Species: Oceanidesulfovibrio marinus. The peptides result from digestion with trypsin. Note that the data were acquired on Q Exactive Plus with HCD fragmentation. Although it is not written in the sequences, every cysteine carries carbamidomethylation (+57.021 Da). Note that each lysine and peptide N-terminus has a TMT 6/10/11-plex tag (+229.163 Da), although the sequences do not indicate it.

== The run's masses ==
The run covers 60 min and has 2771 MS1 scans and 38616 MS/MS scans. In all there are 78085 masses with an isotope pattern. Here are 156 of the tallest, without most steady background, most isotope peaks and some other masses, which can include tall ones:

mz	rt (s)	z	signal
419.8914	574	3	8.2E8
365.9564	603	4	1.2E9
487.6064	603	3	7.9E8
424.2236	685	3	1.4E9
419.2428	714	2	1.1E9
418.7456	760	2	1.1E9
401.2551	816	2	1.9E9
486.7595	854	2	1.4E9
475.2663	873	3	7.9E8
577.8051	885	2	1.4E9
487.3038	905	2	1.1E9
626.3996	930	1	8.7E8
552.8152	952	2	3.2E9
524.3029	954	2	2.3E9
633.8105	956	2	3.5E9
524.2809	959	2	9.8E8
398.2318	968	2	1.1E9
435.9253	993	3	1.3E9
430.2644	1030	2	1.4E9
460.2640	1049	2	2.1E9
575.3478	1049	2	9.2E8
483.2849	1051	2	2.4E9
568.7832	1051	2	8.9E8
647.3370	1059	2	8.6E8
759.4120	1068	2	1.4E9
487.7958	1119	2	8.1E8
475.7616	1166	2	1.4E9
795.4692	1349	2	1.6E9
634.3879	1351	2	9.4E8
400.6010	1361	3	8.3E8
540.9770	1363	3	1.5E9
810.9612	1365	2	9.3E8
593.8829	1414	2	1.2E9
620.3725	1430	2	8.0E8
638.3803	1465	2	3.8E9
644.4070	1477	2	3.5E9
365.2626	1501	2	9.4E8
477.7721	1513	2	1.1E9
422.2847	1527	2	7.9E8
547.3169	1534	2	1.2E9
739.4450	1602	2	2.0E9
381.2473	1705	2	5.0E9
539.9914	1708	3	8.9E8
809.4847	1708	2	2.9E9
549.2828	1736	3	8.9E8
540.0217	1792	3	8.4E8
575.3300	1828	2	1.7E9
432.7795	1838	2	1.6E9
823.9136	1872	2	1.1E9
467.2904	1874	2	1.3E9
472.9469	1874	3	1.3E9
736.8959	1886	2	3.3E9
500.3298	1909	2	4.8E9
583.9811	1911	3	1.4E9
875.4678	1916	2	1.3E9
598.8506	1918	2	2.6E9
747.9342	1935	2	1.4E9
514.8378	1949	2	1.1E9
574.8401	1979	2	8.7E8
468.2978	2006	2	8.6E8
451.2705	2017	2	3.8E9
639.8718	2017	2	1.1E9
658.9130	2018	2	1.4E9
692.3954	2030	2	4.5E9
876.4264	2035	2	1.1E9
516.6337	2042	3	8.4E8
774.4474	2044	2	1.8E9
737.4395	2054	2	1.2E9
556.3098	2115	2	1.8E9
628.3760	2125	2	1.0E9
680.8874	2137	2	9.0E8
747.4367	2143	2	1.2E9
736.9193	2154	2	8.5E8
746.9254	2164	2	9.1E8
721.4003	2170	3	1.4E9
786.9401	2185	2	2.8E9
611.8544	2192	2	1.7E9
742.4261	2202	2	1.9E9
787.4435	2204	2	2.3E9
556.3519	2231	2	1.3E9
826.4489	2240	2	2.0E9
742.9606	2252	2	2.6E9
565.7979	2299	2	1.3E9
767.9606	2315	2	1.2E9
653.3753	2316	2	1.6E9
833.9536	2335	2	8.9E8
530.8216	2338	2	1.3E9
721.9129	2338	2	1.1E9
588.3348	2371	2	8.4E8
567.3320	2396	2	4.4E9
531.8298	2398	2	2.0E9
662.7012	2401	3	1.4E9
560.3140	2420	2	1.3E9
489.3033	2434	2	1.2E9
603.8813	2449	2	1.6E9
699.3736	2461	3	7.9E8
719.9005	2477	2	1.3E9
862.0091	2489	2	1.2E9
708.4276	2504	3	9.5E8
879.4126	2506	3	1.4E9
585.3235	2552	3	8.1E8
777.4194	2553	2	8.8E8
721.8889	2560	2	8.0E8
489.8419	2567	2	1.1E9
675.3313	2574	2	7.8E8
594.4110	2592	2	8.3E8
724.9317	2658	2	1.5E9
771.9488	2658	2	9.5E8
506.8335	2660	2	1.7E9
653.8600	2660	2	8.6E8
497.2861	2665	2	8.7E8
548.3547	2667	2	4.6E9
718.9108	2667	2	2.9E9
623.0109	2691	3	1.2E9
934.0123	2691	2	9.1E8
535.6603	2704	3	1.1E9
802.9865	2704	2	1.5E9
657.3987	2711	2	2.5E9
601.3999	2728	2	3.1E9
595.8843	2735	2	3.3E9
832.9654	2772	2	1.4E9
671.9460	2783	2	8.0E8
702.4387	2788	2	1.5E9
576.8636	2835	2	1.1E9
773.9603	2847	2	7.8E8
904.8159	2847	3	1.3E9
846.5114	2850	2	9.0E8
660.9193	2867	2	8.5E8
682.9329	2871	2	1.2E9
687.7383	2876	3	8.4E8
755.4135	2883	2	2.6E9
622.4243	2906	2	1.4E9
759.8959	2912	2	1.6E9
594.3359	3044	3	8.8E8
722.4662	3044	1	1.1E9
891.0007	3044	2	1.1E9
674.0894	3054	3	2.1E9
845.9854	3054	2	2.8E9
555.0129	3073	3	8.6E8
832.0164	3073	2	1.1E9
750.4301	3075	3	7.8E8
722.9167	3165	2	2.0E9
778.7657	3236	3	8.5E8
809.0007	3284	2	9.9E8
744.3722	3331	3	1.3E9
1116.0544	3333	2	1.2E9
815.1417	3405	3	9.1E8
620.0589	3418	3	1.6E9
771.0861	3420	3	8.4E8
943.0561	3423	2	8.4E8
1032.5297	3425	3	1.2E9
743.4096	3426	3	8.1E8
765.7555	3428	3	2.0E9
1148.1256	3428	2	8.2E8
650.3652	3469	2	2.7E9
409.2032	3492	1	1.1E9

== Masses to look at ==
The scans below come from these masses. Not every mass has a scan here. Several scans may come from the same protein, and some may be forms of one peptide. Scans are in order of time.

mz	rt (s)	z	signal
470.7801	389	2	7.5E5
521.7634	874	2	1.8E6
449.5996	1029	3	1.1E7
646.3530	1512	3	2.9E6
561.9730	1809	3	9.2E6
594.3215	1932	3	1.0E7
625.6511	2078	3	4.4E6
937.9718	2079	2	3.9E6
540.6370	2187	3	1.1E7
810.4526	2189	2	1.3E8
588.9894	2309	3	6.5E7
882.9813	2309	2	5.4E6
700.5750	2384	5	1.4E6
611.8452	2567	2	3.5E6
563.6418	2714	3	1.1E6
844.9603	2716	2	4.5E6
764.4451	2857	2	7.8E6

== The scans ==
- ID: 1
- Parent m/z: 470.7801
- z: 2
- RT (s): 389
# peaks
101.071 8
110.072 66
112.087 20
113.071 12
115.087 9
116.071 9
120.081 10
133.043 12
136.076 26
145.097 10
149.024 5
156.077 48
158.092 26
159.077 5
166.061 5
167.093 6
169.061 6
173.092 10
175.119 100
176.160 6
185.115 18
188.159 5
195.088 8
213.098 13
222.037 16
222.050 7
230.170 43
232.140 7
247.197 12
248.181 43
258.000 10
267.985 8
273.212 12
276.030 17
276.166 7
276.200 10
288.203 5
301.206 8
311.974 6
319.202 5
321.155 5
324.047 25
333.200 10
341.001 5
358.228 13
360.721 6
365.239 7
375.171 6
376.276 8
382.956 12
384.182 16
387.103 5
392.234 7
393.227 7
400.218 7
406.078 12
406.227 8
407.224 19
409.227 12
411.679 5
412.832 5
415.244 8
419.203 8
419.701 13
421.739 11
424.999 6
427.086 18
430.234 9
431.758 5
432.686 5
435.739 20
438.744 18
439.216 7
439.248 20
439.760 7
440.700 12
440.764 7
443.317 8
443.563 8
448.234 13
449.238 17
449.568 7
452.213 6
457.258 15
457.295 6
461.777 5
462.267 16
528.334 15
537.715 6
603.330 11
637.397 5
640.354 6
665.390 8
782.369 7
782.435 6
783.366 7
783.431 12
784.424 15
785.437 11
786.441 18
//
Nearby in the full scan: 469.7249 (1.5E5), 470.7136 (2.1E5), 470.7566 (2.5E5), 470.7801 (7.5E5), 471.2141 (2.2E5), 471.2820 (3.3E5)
Peak labels: 175.119 y1; 110.072 H immonium; 230.170 whole tag; 158.092 y1-NH3; 112.087 R-NH3 immonium; 462.267 prec-NH3++; 528.334 b4; 358.228 b2; 273.212 a1; 333.200 b5++; 301.206 b1; 665.390 b5; 443.317 a3; 276.166 y2; 640.354 y6; 637.397 a5; 461.777 prec-H2O++
Interpretation: AGIGHTR (confidence 90%)
Source protein: Glutamine--fructose-6-phosphate aminotransferase [isomerizing] (glmS, A0ABX6NHY8)

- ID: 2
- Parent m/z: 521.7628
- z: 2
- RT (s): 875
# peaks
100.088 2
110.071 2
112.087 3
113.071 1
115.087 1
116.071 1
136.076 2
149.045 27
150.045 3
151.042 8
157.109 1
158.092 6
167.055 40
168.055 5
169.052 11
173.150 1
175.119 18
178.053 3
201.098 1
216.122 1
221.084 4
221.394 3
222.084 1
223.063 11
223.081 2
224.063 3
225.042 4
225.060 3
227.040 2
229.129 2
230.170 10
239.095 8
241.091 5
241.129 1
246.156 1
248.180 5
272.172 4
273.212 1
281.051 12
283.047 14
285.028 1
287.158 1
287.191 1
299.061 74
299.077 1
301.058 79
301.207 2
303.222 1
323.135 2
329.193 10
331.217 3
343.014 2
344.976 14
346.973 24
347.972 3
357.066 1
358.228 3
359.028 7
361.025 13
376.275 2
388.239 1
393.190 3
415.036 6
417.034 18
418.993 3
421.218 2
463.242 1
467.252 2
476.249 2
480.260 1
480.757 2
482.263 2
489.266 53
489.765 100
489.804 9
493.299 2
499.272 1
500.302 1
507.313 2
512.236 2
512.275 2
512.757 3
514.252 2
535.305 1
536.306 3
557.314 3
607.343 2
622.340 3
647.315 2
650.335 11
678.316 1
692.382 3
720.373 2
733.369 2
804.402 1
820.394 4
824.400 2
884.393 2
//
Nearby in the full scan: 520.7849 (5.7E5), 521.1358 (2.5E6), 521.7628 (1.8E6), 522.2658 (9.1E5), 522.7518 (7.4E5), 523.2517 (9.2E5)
Peak labels: 489.765 prec-CH4SO++; 175.119 y1; 650.335 b4; 230.170 whole tag; 329.193 y3-CH4SO; 158.092 y1-NH3; 112.087 R-NH3 immonium; 622.340 a4; 512.757 prec-H2O++; 393.190 y3; 301.207 b1; 507.313 a3; 229.129 y2-NH3; 733.369 b5-CH4SO; 246.156 y2; 535.305 b3; 388.239 b2; 804.402 b6-CH4SO; 273.212 a1; 678.316 y6-CH4SO; 157.109 y1-H2O
Interpretation: ASFDM(ox)AR (confidence 90%)
Source protein: histidine kinase (DQK91_19305, A0A6P1ZCU0)

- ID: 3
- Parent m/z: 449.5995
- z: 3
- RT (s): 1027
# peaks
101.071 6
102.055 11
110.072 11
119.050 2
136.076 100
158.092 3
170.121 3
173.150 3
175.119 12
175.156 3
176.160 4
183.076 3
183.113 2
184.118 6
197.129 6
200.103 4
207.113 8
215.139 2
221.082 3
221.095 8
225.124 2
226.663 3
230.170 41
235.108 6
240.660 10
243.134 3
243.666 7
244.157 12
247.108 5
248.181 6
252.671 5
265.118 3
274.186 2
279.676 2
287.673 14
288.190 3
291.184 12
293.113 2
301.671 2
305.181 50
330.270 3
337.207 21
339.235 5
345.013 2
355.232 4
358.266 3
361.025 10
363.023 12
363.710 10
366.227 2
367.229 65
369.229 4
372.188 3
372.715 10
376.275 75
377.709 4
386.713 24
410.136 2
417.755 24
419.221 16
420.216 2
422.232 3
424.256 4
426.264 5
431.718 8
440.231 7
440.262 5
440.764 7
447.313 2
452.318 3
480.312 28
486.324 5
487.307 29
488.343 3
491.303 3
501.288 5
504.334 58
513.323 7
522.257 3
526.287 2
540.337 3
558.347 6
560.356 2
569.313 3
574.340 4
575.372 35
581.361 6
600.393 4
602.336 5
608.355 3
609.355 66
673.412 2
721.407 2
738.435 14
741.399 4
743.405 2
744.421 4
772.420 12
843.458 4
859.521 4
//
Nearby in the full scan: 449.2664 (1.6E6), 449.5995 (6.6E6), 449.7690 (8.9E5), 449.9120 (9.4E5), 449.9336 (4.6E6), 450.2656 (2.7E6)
Peak labels: 136.076 Y immonium; 376.275 y1; 609.355 b3; 367.229 b1; 504.334 y2; 305.181 b3++; 230.170 whole tag; 575.372 y3; 487.307 y2-NH3; 480.312 b2; 386.713 b4++; 738.435 y4; 244.157 y2-NH3++; 772.420 b4; 110.072 H immonium; 102.055 E immonium; 240.660 b2++; 207.113 int. YA-CO; 235.108 int. YA; 101.071 Q immonium; 184.118 b1++; 581.361 a3; 558.347 y3-NH3; 339.235 a1; 486.324 y2-H2O; 252.671 y2++; 200.103 int. AQ; 744.421 a4; 843.458 b5; 377.709 b4-H2O++; 452.318 a2; 265.118 int. EY-CO; 422.232 b5++; 288.190 y3++; 243.134 int. LE; 358.266 y1-H2O; 293.113 int. EY; 721.407 y4-NH3; 215.139 int. LE-CO; 279.676 y3-NH3++; 225.124 int. LE-H2O
Interpretation: HLEYAQK (confidence 99%)
Source protein: Bifunctional NAD(P)H-hydrate repair enzyme (nnrE, A0ABX6NKW3)

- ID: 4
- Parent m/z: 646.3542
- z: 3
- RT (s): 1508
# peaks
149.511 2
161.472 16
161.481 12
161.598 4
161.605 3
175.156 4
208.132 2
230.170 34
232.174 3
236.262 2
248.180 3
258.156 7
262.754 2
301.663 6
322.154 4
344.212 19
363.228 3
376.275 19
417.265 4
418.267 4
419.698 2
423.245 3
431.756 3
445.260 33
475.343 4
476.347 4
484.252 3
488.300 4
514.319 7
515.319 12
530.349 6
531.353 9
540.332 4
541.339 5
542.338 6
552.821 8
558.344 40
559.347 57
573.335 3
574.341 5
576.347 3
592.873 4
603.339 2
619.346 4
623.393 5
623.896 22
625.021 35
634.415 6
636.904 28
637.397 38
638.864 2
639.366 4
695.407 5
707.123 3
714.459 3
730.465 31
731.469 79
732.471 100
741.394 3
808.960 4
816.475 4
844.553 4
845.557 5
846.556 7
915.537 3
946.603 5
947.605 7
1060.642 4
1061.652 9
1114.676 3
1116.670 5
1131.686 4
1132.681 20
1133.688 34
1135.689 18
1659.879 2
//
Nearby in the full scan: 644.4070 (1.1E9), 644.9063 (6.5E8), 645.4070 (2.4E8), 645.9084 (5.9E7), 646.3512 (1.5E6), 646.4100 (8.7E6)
Peak labels: 625.021 prec-CH4SO+++; 230.170 whole tag; 552.821 b7++; 258.156 y2-CH4SO; 695.407 b10++; 488.300 b6++; 322.154 y2; 423.245 b5-NH3++; 484.252 y4-CH4SO; 363.228 b4++; 431.756 b5++; 638.864 b9++; 603.339 b8++
Interpretation: RIPEHLETALPEM(ox)R (confidence 90%)
Source protein: Glutamine--fructose-6-phosphate aminotransferase [isomerizing] (glmS, A0ABX6NHY8)

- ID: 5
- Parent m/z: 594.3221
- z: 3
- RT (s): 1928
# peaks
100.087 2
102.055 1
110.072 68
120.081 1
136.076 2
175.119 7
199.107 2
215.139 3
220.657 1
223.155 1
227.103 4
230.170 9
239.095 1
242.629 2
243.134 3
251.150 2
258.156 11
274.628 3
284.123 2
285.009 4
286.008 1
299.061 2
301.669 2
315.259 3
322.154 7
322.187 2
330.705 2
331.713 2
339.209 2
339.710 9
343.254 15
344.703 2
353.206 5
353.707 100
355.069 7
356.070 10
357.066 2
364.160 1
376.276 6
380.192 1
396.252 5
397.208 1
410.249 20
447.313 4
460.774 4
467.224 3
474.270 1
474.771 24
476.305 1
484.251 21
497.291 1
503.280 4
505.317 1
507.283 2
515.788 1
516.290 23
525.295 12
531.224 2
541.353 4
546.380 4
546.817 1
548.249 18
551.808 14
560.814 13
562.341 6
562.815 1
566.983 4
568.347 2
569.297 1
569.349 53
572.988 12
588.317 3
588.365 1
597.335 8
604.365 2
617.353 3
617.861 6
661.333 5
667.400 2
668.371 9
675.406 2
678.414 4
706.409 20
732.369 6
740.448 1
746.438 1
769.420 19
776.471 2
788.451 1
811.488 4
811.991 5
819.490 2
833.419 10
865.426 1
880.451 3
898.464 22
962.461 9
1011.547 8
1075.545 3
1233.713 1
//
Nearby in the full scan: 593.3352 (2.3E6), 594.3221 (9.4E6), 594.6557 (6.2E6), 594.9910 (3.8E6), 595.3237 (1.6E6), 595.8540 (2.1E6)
Compared with scan 4, the neutral mass is about 156.10 Da lighter. Recurring here: that scan's y2. Moved by the same mass, divided by the ion's charge: that scan's b5++ to 353.707 (b4++ here), b6++ to 410.249 (b5++ here), b7++ to 474.771 (b6++ here), b8++ to 525.295 (b7++ here), b9++ to 560.814 (b8++ here).
Peak labels: 353.707 b4++; 110.072 H immonium; 569.349 b3; 474.771 b6++; 516.290 b7-H2O++; 898.464 y8-CH4SO; 484.251 y4-CH4SO; 706.409 b4; 410.249 b5++; 769.420 y7-CH4SO; 548.249 y4; 343.254 b1; 551.808 b8-H2O++; 560.814 b8++; 572.988 prec-CH4SO+++; 525.295 b7++; 258.156 y2-CH4SO; 833.419 y7; 962.461 y8; 230.170 whole tag; 668.371 y6-CH4SO; 597.335 y5-CH4SO; 1011.547 y9-CH4SO; 175.119 y1; 322.154 y2; 732.369 y6; 661.333 y5; 227.103 int. PE; 678.414 a4; 541.353 a3; 243.134 int. LE; 315.259 a1; 617.353 b9++; 274.628 y4++; 215.139 int. LE-CO; 1075.545 y9; 588.317 prec-H2O+++; 344.703 b4-H2O++; 819.490 b5; 199.107 int. PE-CO; 242.629 y4-CH4SO++; 531.224 y4-NH3; 251.150 int. HL; 223.155 int. HL-CO; 380.192 int. EHL; 102.055 E immonium; 364.160 int. PEH; 1233.713 b9
Interpretation: IPEHLETALPEM(ox)R (confidence 99%)
Source protein: Glutamine--fructose-6-phosphate aminotransferase [isomerizing] (glmS, A0ABX6NHY8)

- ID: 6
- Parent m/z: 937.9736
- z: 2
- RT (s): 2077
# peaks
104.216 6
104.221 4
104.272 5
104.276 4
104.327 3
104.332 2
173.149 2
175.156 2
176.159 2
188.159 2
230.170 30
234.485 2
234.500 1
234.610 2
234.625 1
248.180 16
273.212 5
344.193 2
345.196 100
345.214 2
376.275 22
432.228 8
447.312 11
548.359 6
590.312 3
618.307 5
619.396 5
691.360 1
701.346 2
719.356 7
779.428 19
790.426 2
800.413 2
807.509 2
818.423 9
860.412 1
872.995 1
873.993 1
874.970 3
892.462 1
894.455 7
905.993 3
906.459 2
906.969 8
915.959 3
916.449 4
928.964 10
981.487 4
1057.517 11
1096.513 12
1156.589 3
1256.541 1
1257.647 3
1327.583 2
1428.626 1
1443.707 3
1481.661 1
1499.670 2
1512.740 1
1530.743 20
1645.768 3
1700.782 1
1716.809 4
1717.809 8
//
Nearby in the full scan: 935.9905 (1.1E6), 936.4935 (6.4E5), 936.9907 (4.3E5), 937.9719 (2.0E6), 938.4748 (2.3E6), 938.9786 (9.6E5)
Peak labels: 345.196 b1; 230.170 whole tag; 376.275 y1; 1530.743 y11; 779.428 y5; 1096.513 b7; 1057.517 y7; 447.312 y2; 928.964 prec-H2O++; 818.423 b5; 432.228 b2; 894.455 y6; 719.356 b4; 548.359 y3; 618.307 b3; 619.396 y4; 981.487 b6; 1156.589 y8; 590.312 a3; 1443.707 y10; 701.346 b4-H2O; 1499.670 b11; 1327.583 b9; 790.426 a5; 800.413 b5-H2O; 691.360 a4; 1428.626 b10; 1256.541 b8; 1481.661 b11-H2O; 1512.740 y11-H2O
Interpretation: N(deam)SWTVYDCATAK (confidence 99%)
Source protein: Glutamine--fructose-6-phosphate aminotransferase [isomerizing] (glmS, A0ABX6NHY8)

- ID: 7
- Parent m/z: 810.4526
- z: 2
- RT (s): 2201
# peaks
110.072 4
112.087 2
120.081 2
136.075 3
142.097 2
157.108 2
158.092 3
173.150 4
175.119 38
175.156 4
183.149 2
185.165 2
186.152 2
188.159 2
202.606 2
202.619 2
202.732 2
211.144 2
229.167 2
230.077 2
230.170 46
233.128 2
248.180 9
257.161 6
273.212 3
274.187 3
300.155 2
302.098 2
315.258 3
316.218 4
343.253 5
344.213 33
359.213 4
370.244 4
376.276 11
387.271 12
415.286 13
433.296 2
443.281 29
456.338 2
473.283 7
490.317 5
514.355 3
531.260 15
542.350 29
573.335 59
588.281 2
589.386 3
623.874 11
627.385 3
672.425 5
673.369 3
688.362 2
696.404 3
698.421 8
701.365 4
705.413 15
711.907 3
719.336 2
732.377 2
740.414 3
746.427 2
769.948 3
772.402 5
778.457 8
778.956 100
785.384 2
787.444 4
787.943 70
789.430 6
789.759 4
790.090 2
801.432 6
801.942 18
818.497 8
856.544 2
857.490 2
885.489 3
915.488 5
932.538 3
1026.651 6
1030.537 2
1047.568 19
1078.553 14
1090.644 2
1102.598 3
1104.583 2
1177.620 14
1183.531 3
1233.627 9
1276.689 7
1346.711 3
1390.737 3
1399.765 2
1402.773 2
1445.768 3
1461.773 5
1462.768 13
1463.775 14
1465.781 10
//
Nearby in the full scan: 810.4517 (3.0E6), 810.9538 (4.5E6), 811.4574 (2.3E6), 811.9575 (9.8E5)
Peak labels: 573.335 y5; 230.170 whole tag; 175.119 y1; 344.213 b1; 443.281 b2; 542.350 b3; 1047.568 b7; 801.942 prec-NH3++; 705.413 b4; 1177.620 y10; 1078.553 y9; 415.286 a2; 387.271 y3; 1233.627 b9; 818.497 b5; 1276.689 y11; 257.161 y2-NH3; 915.488 y8; 316.218 a1; 370.244 y3-NH3; 136.075 Y immonium; 514.355 a3; 1346.711 b10; 158.092 y1-NH3; 274.187 y2; 932.538 b6; 785.384 y7-NH3; 688.362 y6; 300.155 int. GEL; 112.087 R-NH3 immonium; 1030.537 b7-NH3; 157.108 y1-H2O; 302.098 int. DGE; 1104.583 b8; 230.077 int. ND
Interpretation: NVVYLNDGELVR (confidence 99%)
Source protein: Glutamine--fructose-6-phosphate aminotransferase [isomerizing] (glmS, A0ABX6NHY8)

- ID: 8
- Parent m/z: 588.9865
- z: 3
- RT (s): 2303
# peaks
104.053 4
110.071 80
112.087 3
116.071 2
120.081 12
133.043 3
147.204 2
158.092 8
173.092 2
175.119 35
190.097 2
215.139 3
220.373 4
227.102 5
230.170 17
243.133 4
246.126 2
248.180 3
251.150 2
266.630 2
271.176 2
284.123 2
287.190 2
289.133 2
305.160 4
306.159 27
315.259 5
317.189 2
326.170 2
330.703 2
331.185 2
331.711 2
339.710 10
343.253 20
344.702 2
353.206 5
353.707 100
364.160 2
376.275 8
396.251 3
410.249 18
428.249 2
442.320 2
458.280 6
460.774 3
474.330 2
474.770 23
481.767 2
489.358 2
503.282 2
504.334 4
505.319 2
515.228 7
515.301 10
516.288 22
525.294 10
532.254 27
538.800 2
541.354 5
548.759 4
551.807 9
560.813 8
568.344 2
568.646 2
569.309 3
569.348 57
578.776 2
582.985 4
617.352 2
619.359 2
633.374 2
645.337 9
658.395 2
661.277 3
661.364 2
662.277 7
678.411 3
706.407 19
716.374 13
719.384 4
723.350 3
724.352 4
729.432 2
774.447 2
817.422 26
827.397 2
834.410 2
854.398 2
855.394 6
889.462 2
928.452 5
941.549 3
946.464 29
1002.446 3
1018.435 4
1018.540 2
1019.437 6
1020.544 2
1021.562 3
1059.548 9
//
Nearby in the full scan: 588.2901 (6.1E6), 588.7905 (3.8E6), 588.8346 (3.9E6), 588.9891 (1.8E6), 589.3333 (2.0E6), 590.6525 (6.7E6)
Compared with scan 5, the neutral mass is about 16.01 Da lighter. Shared peaks include scan 5's b4, b4++, b5++, b6++, b7++, b8++, b9++ and y1. Shifted by that mass, divided by the ion's charge: scan 5's y4 to 532.254, y4++ to 266.630, y5 to 645.337, y6 to 716.374, y7 to 817.422.
Peak labels: 353.707 b4++; 110.071 H immonium; 569.348 b3; 175.119 y1; 946.464 y8; 532.254 y4; 306.159 y2; 817.422 y7; 474.770 b6++; 516.288 b7-H2O++; 343.253 b1; 706.407 b4; 410.249 b5++; 230.170 whole tag; 716.374 y6; 525.294 b7++; 1059.548 y9; 551.807 b8-H2O++; 645.337 y5; 158.092 y1-NH3; 560.813 b8++; 515.228 y4-NH3; 541.354 a3; 928.452 y8-H2O; 227.102 int. PE; 315.259 a1; 104.053 M immonium; 582.985 prec-H2O+++; 243.133 int. LE; 678.411 a4; 215.139 int. LE-CO; 112.087 R-NH3 immonium; 251.150 int. HL; 289.133 y2-NH3; 266.630 y4++; 617.352 b9++; 364.160 int. PEH; 344.702 b4-H2O++; 173.092 int. TA
Interpretation: IPEHLETALPEMR (confidence 90%)
Source protein: Glutamine--fructose-6-phosphate aminotransferase [isomerizing] (glmS, A0ABX6NHY8)
Probably co-isolated: LDSLACLR (2+), giving 458.280 b2; 658.395 b4; 719.384 y6; 729.432 b5; 834.410 y7; 889.462 b6

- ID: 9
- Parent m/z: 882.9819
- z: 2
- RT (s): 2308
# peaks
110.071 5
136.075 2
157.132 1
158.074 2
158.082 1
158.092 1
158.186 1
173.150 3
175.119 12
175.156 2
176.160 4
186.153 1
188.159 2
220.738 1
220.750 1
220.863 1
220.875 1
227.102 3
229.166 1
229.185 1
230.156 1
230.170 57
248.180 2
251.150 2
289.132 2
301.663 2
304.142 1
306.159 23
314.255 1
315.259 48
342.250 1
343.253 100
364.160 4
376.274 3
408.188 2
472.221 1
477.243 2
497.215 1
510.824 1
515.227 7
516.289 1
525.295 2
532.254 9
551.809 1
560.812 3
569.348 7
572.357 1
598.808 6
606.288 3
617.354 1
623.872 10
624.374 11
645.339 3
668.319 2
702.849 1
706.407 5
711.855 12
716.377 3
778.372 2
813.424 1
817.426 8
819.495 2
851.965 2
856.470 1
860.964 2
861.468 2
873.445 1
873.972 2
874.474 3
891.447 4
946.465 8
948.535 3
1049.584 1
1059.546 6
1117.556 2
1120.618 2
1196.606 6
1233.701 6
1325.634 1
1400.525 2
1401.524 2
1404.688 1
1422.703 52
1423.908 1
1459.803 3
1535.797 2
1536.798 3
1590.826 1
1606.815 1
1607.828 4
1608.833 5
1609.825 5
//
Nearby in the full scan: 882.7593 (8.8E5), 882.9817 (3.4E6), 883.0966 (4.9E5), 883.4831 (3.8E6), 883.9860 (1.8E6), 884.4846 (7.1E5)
The same neutral mass as scan 8, at another charge and at about the same time. Recurring here: scan 8's y1, y2, y4, y5, y6, y7, y8 and y9.
Peak labels: 343.253 b1; 230.170 whole tag; 1422.703 y12; 315.259 a1; 306.159 y2; 711.855 y12++; 175.119 y1; 532.254 y4; 946.465 y8; 817.426 y7; 515.227 y4-NH3; 569.348 b3; 1059.546 y9; 1233.701 b9; 598.808 y10++; 1196.606 y10; 110.071 H immonium; 706.407 b4; 364.160 int. PEH; 874.474 prec-H2O++ 13C; 645.339 y5; 716.377 y6; 1459.803 b11; 227.102 int. PE; 560.812 b8++; 606.288 int. PEHLE; 948.535 b6; 1120.618 b8; 819.495 b5; 289.132 y2-NH3; 873.972 prec-H2O++; 525.295 b7++; 477.243 int. PEHL; 251.150 int. HL; 1404.688 y12-H2O; 516.289 b7-H2O++; 551.809 b8-H2O++; 1049.584 b7; 158.092 y1-NH3; 1590.826 b12; 617.354 b9++; 702.849 y12-H2O++
Interpretation: IPEHLETALPEMR (confidence 99%)
Source protein: Glutamine--fructose-6-phosphate aminotransferase [isomerizing] (glmS, A0ABX6NHY8)

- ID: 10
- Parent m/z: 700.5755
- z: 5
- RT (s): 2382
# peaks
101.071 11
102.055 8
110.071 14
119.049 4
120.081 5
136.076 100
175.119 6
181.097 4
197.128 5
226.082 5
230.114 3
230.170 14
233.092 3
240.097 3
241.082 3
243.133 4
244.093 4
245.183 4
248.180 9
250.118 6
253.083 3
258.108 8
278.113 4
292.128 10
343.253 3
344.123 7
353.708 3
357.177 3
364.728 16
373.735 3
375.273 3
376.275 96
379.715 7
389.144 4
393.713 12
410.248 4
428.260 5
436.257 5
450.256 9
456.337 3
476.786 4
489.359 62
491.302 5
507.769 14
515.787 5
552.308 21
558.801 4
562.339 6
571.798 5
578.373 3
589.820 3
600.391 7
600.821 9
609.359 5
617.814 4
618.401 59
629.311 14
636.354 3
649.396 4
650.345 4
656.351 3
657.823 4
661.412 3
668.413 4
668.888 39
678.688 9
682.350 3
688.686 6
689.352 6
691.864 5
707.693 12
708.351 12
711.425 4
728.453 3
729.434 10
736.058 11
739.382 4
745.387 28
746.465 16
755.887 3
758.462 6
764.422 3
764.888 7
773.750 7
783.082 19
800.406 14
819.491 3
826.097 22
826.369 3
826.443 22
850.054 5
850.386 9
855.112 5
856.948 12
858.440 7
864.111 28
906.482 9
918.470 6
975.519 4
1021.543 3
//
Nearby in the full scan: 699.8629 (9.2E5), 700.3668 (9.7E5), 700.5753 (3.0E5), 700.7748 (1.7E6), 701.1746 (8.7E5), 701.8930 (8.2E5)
Peak labels: 136.076 Y immonium; 376.275 y1; 489.359 y2; 618.401 y3; 864.111 b22+++; 745.387 b19+++; 826.097 b21+++; 552.308 b3; 783.082 b20+++; 364.728 y4-H2O++; 746.465 y4; 230.170 whole tag; 507.769 b7++; 629.311 b9++; 800.406 b13++; 110.071 H immonium; 707.693 b18+++; 393.713 b5++; 708.351 b11++; 856.948 b14++; 101.071 Q immonium; 292.128 int. YQ; 729.434 y4-NH3; 906.482 b15++; 450.256 b6++; 258.108 int. QE; 102.055 E immonium; 764.888 b12++; 600.391 y3-H2O; 918.470 b23+++; 688.686 b17+++; 250.118 int. NY-CO; 571.798 b8++; 650.345 b16+++; 245.183 y2++; 243.133 int. IE; 657.823 b10++; 278.113 int. NY; 244.093 int. DQ; 755.887 b12-H2O++; 373.735 y4++; 240.097 int. QE-H2O; 230.114 int. QE-CO; 357.177 int. IDQ; 728.453 y4-H2O
Interpretation: NAHPHIDQDGTIALVHN(deam)GIIENYQELK (confidence 75%) / NAHPHIDQDGTIALVHNGIIEN(deam)YQELK (confidence 5%)
Positional isomers that this scan does not fully resolve.
Source protein: Glutamine--fructose-6-phosphate aminotransferase [isomerizing] (glmS, A0ABX6NHY8)

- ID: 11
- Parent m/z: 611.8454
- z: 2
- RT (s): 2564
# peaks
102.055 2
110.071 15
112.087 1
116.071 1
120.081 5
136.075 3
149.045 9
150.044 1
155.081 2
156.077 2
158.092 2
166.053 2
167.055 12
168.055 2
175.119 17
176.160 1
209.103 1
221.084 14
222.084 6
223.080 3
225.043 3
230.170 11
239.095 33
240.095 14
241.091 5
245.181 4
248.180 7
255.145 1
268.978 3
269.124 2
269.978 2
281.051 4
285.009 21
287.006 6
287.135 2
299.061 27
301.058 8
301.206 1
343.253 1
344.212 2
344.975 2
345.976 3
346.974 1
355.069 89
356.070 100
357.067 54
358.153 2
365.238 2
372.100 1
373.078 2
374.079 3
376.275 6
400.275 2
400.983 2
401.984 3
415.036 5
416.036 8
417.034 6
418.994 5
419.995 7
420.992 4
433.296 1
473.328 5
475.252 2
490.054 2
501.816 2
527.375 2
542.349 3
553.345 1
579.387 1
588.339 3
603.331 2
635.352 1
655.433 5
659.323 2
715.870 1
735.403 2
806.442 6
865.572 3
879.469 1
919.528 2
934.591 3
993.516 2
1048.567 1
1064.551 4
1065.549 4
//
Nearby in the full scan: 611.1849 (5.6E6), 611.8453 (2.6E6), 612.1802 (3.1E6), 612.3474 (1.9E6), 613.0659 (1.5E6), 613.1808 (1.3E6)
Peak labels: 175.119 y1; 230.170 whole tag; 806.442 b5; 120.081 F immonium; 588.339 b3; 735.403 b4; 603.331 prec-NH3++; 344.212 b1; 287.135 y2-NH3; 158.092 y1-NH3; 919.528 b6; 475.252 b2; 102.055 E immonium; 1048.567 b7; 635.352 y5; 112.087 R-NH3 immonium; 879.469 y7
Interpretation: NMLFAIER (confidence 90%)
Source protein: histidine kinase (DQK91_19305, A0A6P1ZCU0)

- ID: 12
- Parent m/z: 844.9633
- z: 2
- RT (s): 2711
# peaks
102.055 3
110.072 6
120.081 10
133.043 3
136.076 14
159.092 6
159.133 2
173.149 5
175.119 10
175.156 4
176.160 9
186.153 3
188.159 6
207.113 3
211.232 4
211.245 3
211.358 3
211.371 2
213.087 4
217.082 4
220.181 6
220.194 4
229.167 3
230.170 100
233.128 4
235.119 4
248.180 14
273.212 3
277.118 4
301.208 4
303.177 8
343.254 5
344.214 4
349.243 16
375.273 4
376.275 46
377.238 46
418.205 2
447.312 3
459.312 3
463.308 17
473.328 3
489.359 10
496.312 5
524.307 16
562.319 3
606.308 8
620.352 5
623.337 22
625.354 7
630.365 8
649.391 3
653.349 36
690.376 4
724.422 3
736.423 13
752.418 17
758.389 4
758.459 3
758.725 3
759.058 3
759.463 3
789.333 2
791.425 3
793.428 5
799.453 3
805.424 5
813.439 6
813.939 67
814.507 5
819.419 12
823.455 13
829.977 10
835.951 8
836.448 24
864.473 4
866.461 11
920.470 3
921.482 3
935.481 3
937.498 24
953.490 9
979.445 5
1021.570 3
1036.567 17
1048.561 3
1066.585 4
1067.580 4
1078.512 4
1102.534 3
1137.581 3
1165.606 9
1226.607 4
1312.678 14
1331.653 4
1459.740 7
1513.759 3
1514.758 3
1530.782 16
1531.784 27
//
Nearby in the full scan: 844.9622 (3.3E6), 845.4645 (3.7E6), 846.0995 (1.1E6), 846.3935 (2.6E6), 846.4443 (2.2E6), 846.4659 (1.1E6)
Peak labels: 230.170 whole tag; 376.275 y1; 377.238 b1; 653.349 b3; 836.448 prec-NH3++; 937.498 y6; 623.337 y3; 752.418 b4; 463.308 y2; 1036.567 y7; 349.243 a1; 524.307 b2; 1312.678 y9; 823.455 y5; 736.423 y4; 866.461 b5; 120.081 F immonium; 953.490 b6; 1165.606 y8; 835.951 prec-H2O++; 606.308 y3-NH3; 625.354 a3; 496.312 a2; 1226.607 b8; 1067.580 b7 13C; 277.118 int. FE; 1066.585 b7; 921.482 y6-NH3 13C; 1048.561 b7-H2O; 102.055 E immonium; 920.470 y6-NH3; 133.043 C(cam) immonium; 724.422 a4; 935.481 b6-H2O
Interpretation: FFEVNSLCSK (confidence 90%)
Source protein: histidine kinase (DQK91_19305, A0A6P1ZCU0)

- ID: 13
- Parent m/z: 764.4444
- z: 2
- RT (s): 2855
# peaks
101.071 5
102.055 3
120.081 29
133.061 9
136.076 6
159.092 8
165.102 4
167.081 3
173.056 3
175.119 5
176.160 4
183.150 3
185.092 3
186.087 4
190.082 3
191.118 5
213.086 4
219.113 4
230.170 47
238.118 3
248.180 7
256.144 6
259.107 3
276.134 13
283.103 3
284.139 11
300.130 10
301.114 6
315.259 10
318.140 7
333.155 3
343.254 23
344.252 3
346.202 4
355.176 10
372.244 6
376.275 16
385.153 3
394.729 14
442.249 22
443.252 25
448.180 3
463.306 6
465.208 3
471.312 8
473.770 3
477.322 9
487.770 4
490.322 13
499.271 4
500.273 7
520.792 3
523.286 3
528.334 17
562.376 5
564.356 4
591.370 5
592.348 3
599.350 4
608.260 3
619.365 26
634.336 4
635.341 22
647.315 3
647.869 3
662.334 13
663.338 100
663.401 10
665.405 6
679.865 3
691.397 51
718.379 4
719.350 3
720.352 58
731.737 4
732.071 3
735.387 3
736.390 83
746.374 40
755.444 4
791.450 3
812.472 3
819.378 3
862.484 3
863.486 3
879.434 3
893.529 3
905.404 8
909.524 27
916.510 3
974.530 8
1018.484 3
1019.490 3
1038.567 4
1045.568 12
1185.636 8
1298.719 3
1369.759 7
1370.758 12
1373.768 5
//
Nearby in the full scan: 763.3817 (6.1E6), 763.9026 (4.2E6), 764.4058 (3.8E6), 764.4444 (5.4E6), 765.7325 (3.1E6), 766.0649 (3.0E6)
Peak labels: 230.170 whole tag; 120.081 F immonium; 909.524 y6; 619.365 b3; 343.254 b1; 376.275 y1; 490.322 b2; 315.259 a1; 477.322 y2; 1185.636 y8; 665.405 y4; 591.370 a3; 755.444 prec-H2O++; 564.356 y3; 1038.567 y7; 102.055 E immonium; 863.486 b5; 812.472 y5
Interpretation: LFEPFTSTK (confidence 99%)
Source protein: histidine kinase (DQK91_19305, A0A6P1ZCU0)

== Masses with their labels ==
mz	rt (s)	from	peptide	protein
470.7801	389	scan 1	AGIGHTR	glmS
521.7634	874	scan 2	ASFDM(ox)AR	histidine kinase (A0A6P1ZCU0)
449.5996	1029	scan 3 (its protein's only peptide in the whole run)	HLEYAQK	nnrE (rests on one peptide)
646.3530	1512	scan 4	RIPEHLETALPEM(ox)R	glmS
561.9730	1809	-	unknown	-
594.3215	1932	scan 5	IPEHLETALPEM(ox)R	glmS
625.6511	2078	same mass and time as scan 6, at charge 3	N(deam)SWTVYDCATAK	glmS
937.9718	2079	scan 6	N(deam)SWTVYDCATAK	glmS
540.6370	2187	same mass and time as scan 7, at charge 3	NVVYLNDGELVR	glmS
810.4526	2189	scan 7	NVVYLNDGELVR	glmS
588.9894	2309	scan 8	IPEHLETALPEMR	glmS
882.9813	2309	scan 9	IPEHLETALPEMR	glmS
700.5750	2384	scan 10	NAHPHIDQDGTIALVHN(deam)GIIENYQELK (site uncertain)	glmS
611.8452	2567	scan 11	NMLFAIER	histidine kinase (A0A6P1ZCU0)
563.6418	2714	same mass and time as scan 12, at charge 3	FFEVNSLCSK	histidine kinase (A0A6P1ZCU0)
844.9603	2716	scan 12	FFEVNSLCSK	histidine kinase (A0A6P1ZCU0)
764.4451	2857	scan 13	LFEPFTSTK	histidine kinase (A0A6P1ZCU0)

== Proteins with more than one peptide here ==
- Scans 1, 4, 5, 6, 7, 8, 9 and 10: 6 peptides of Glutamine--fructose-6-phosphate aminotransferase [isomerizing] (glmS, A0ABX6NHY8). These scans cover residues 68-74, 85-111, 213-224, 228-239 and 448-461 of its 615 residues.
- Scans 2, 11, 12 and 13: 4 peptides of histidine kinase (DQK91_19305, A0A6P1ZCU0). These scans cover residues 95-101, 107-114, 149-158 and 440-448 of its 493 residues.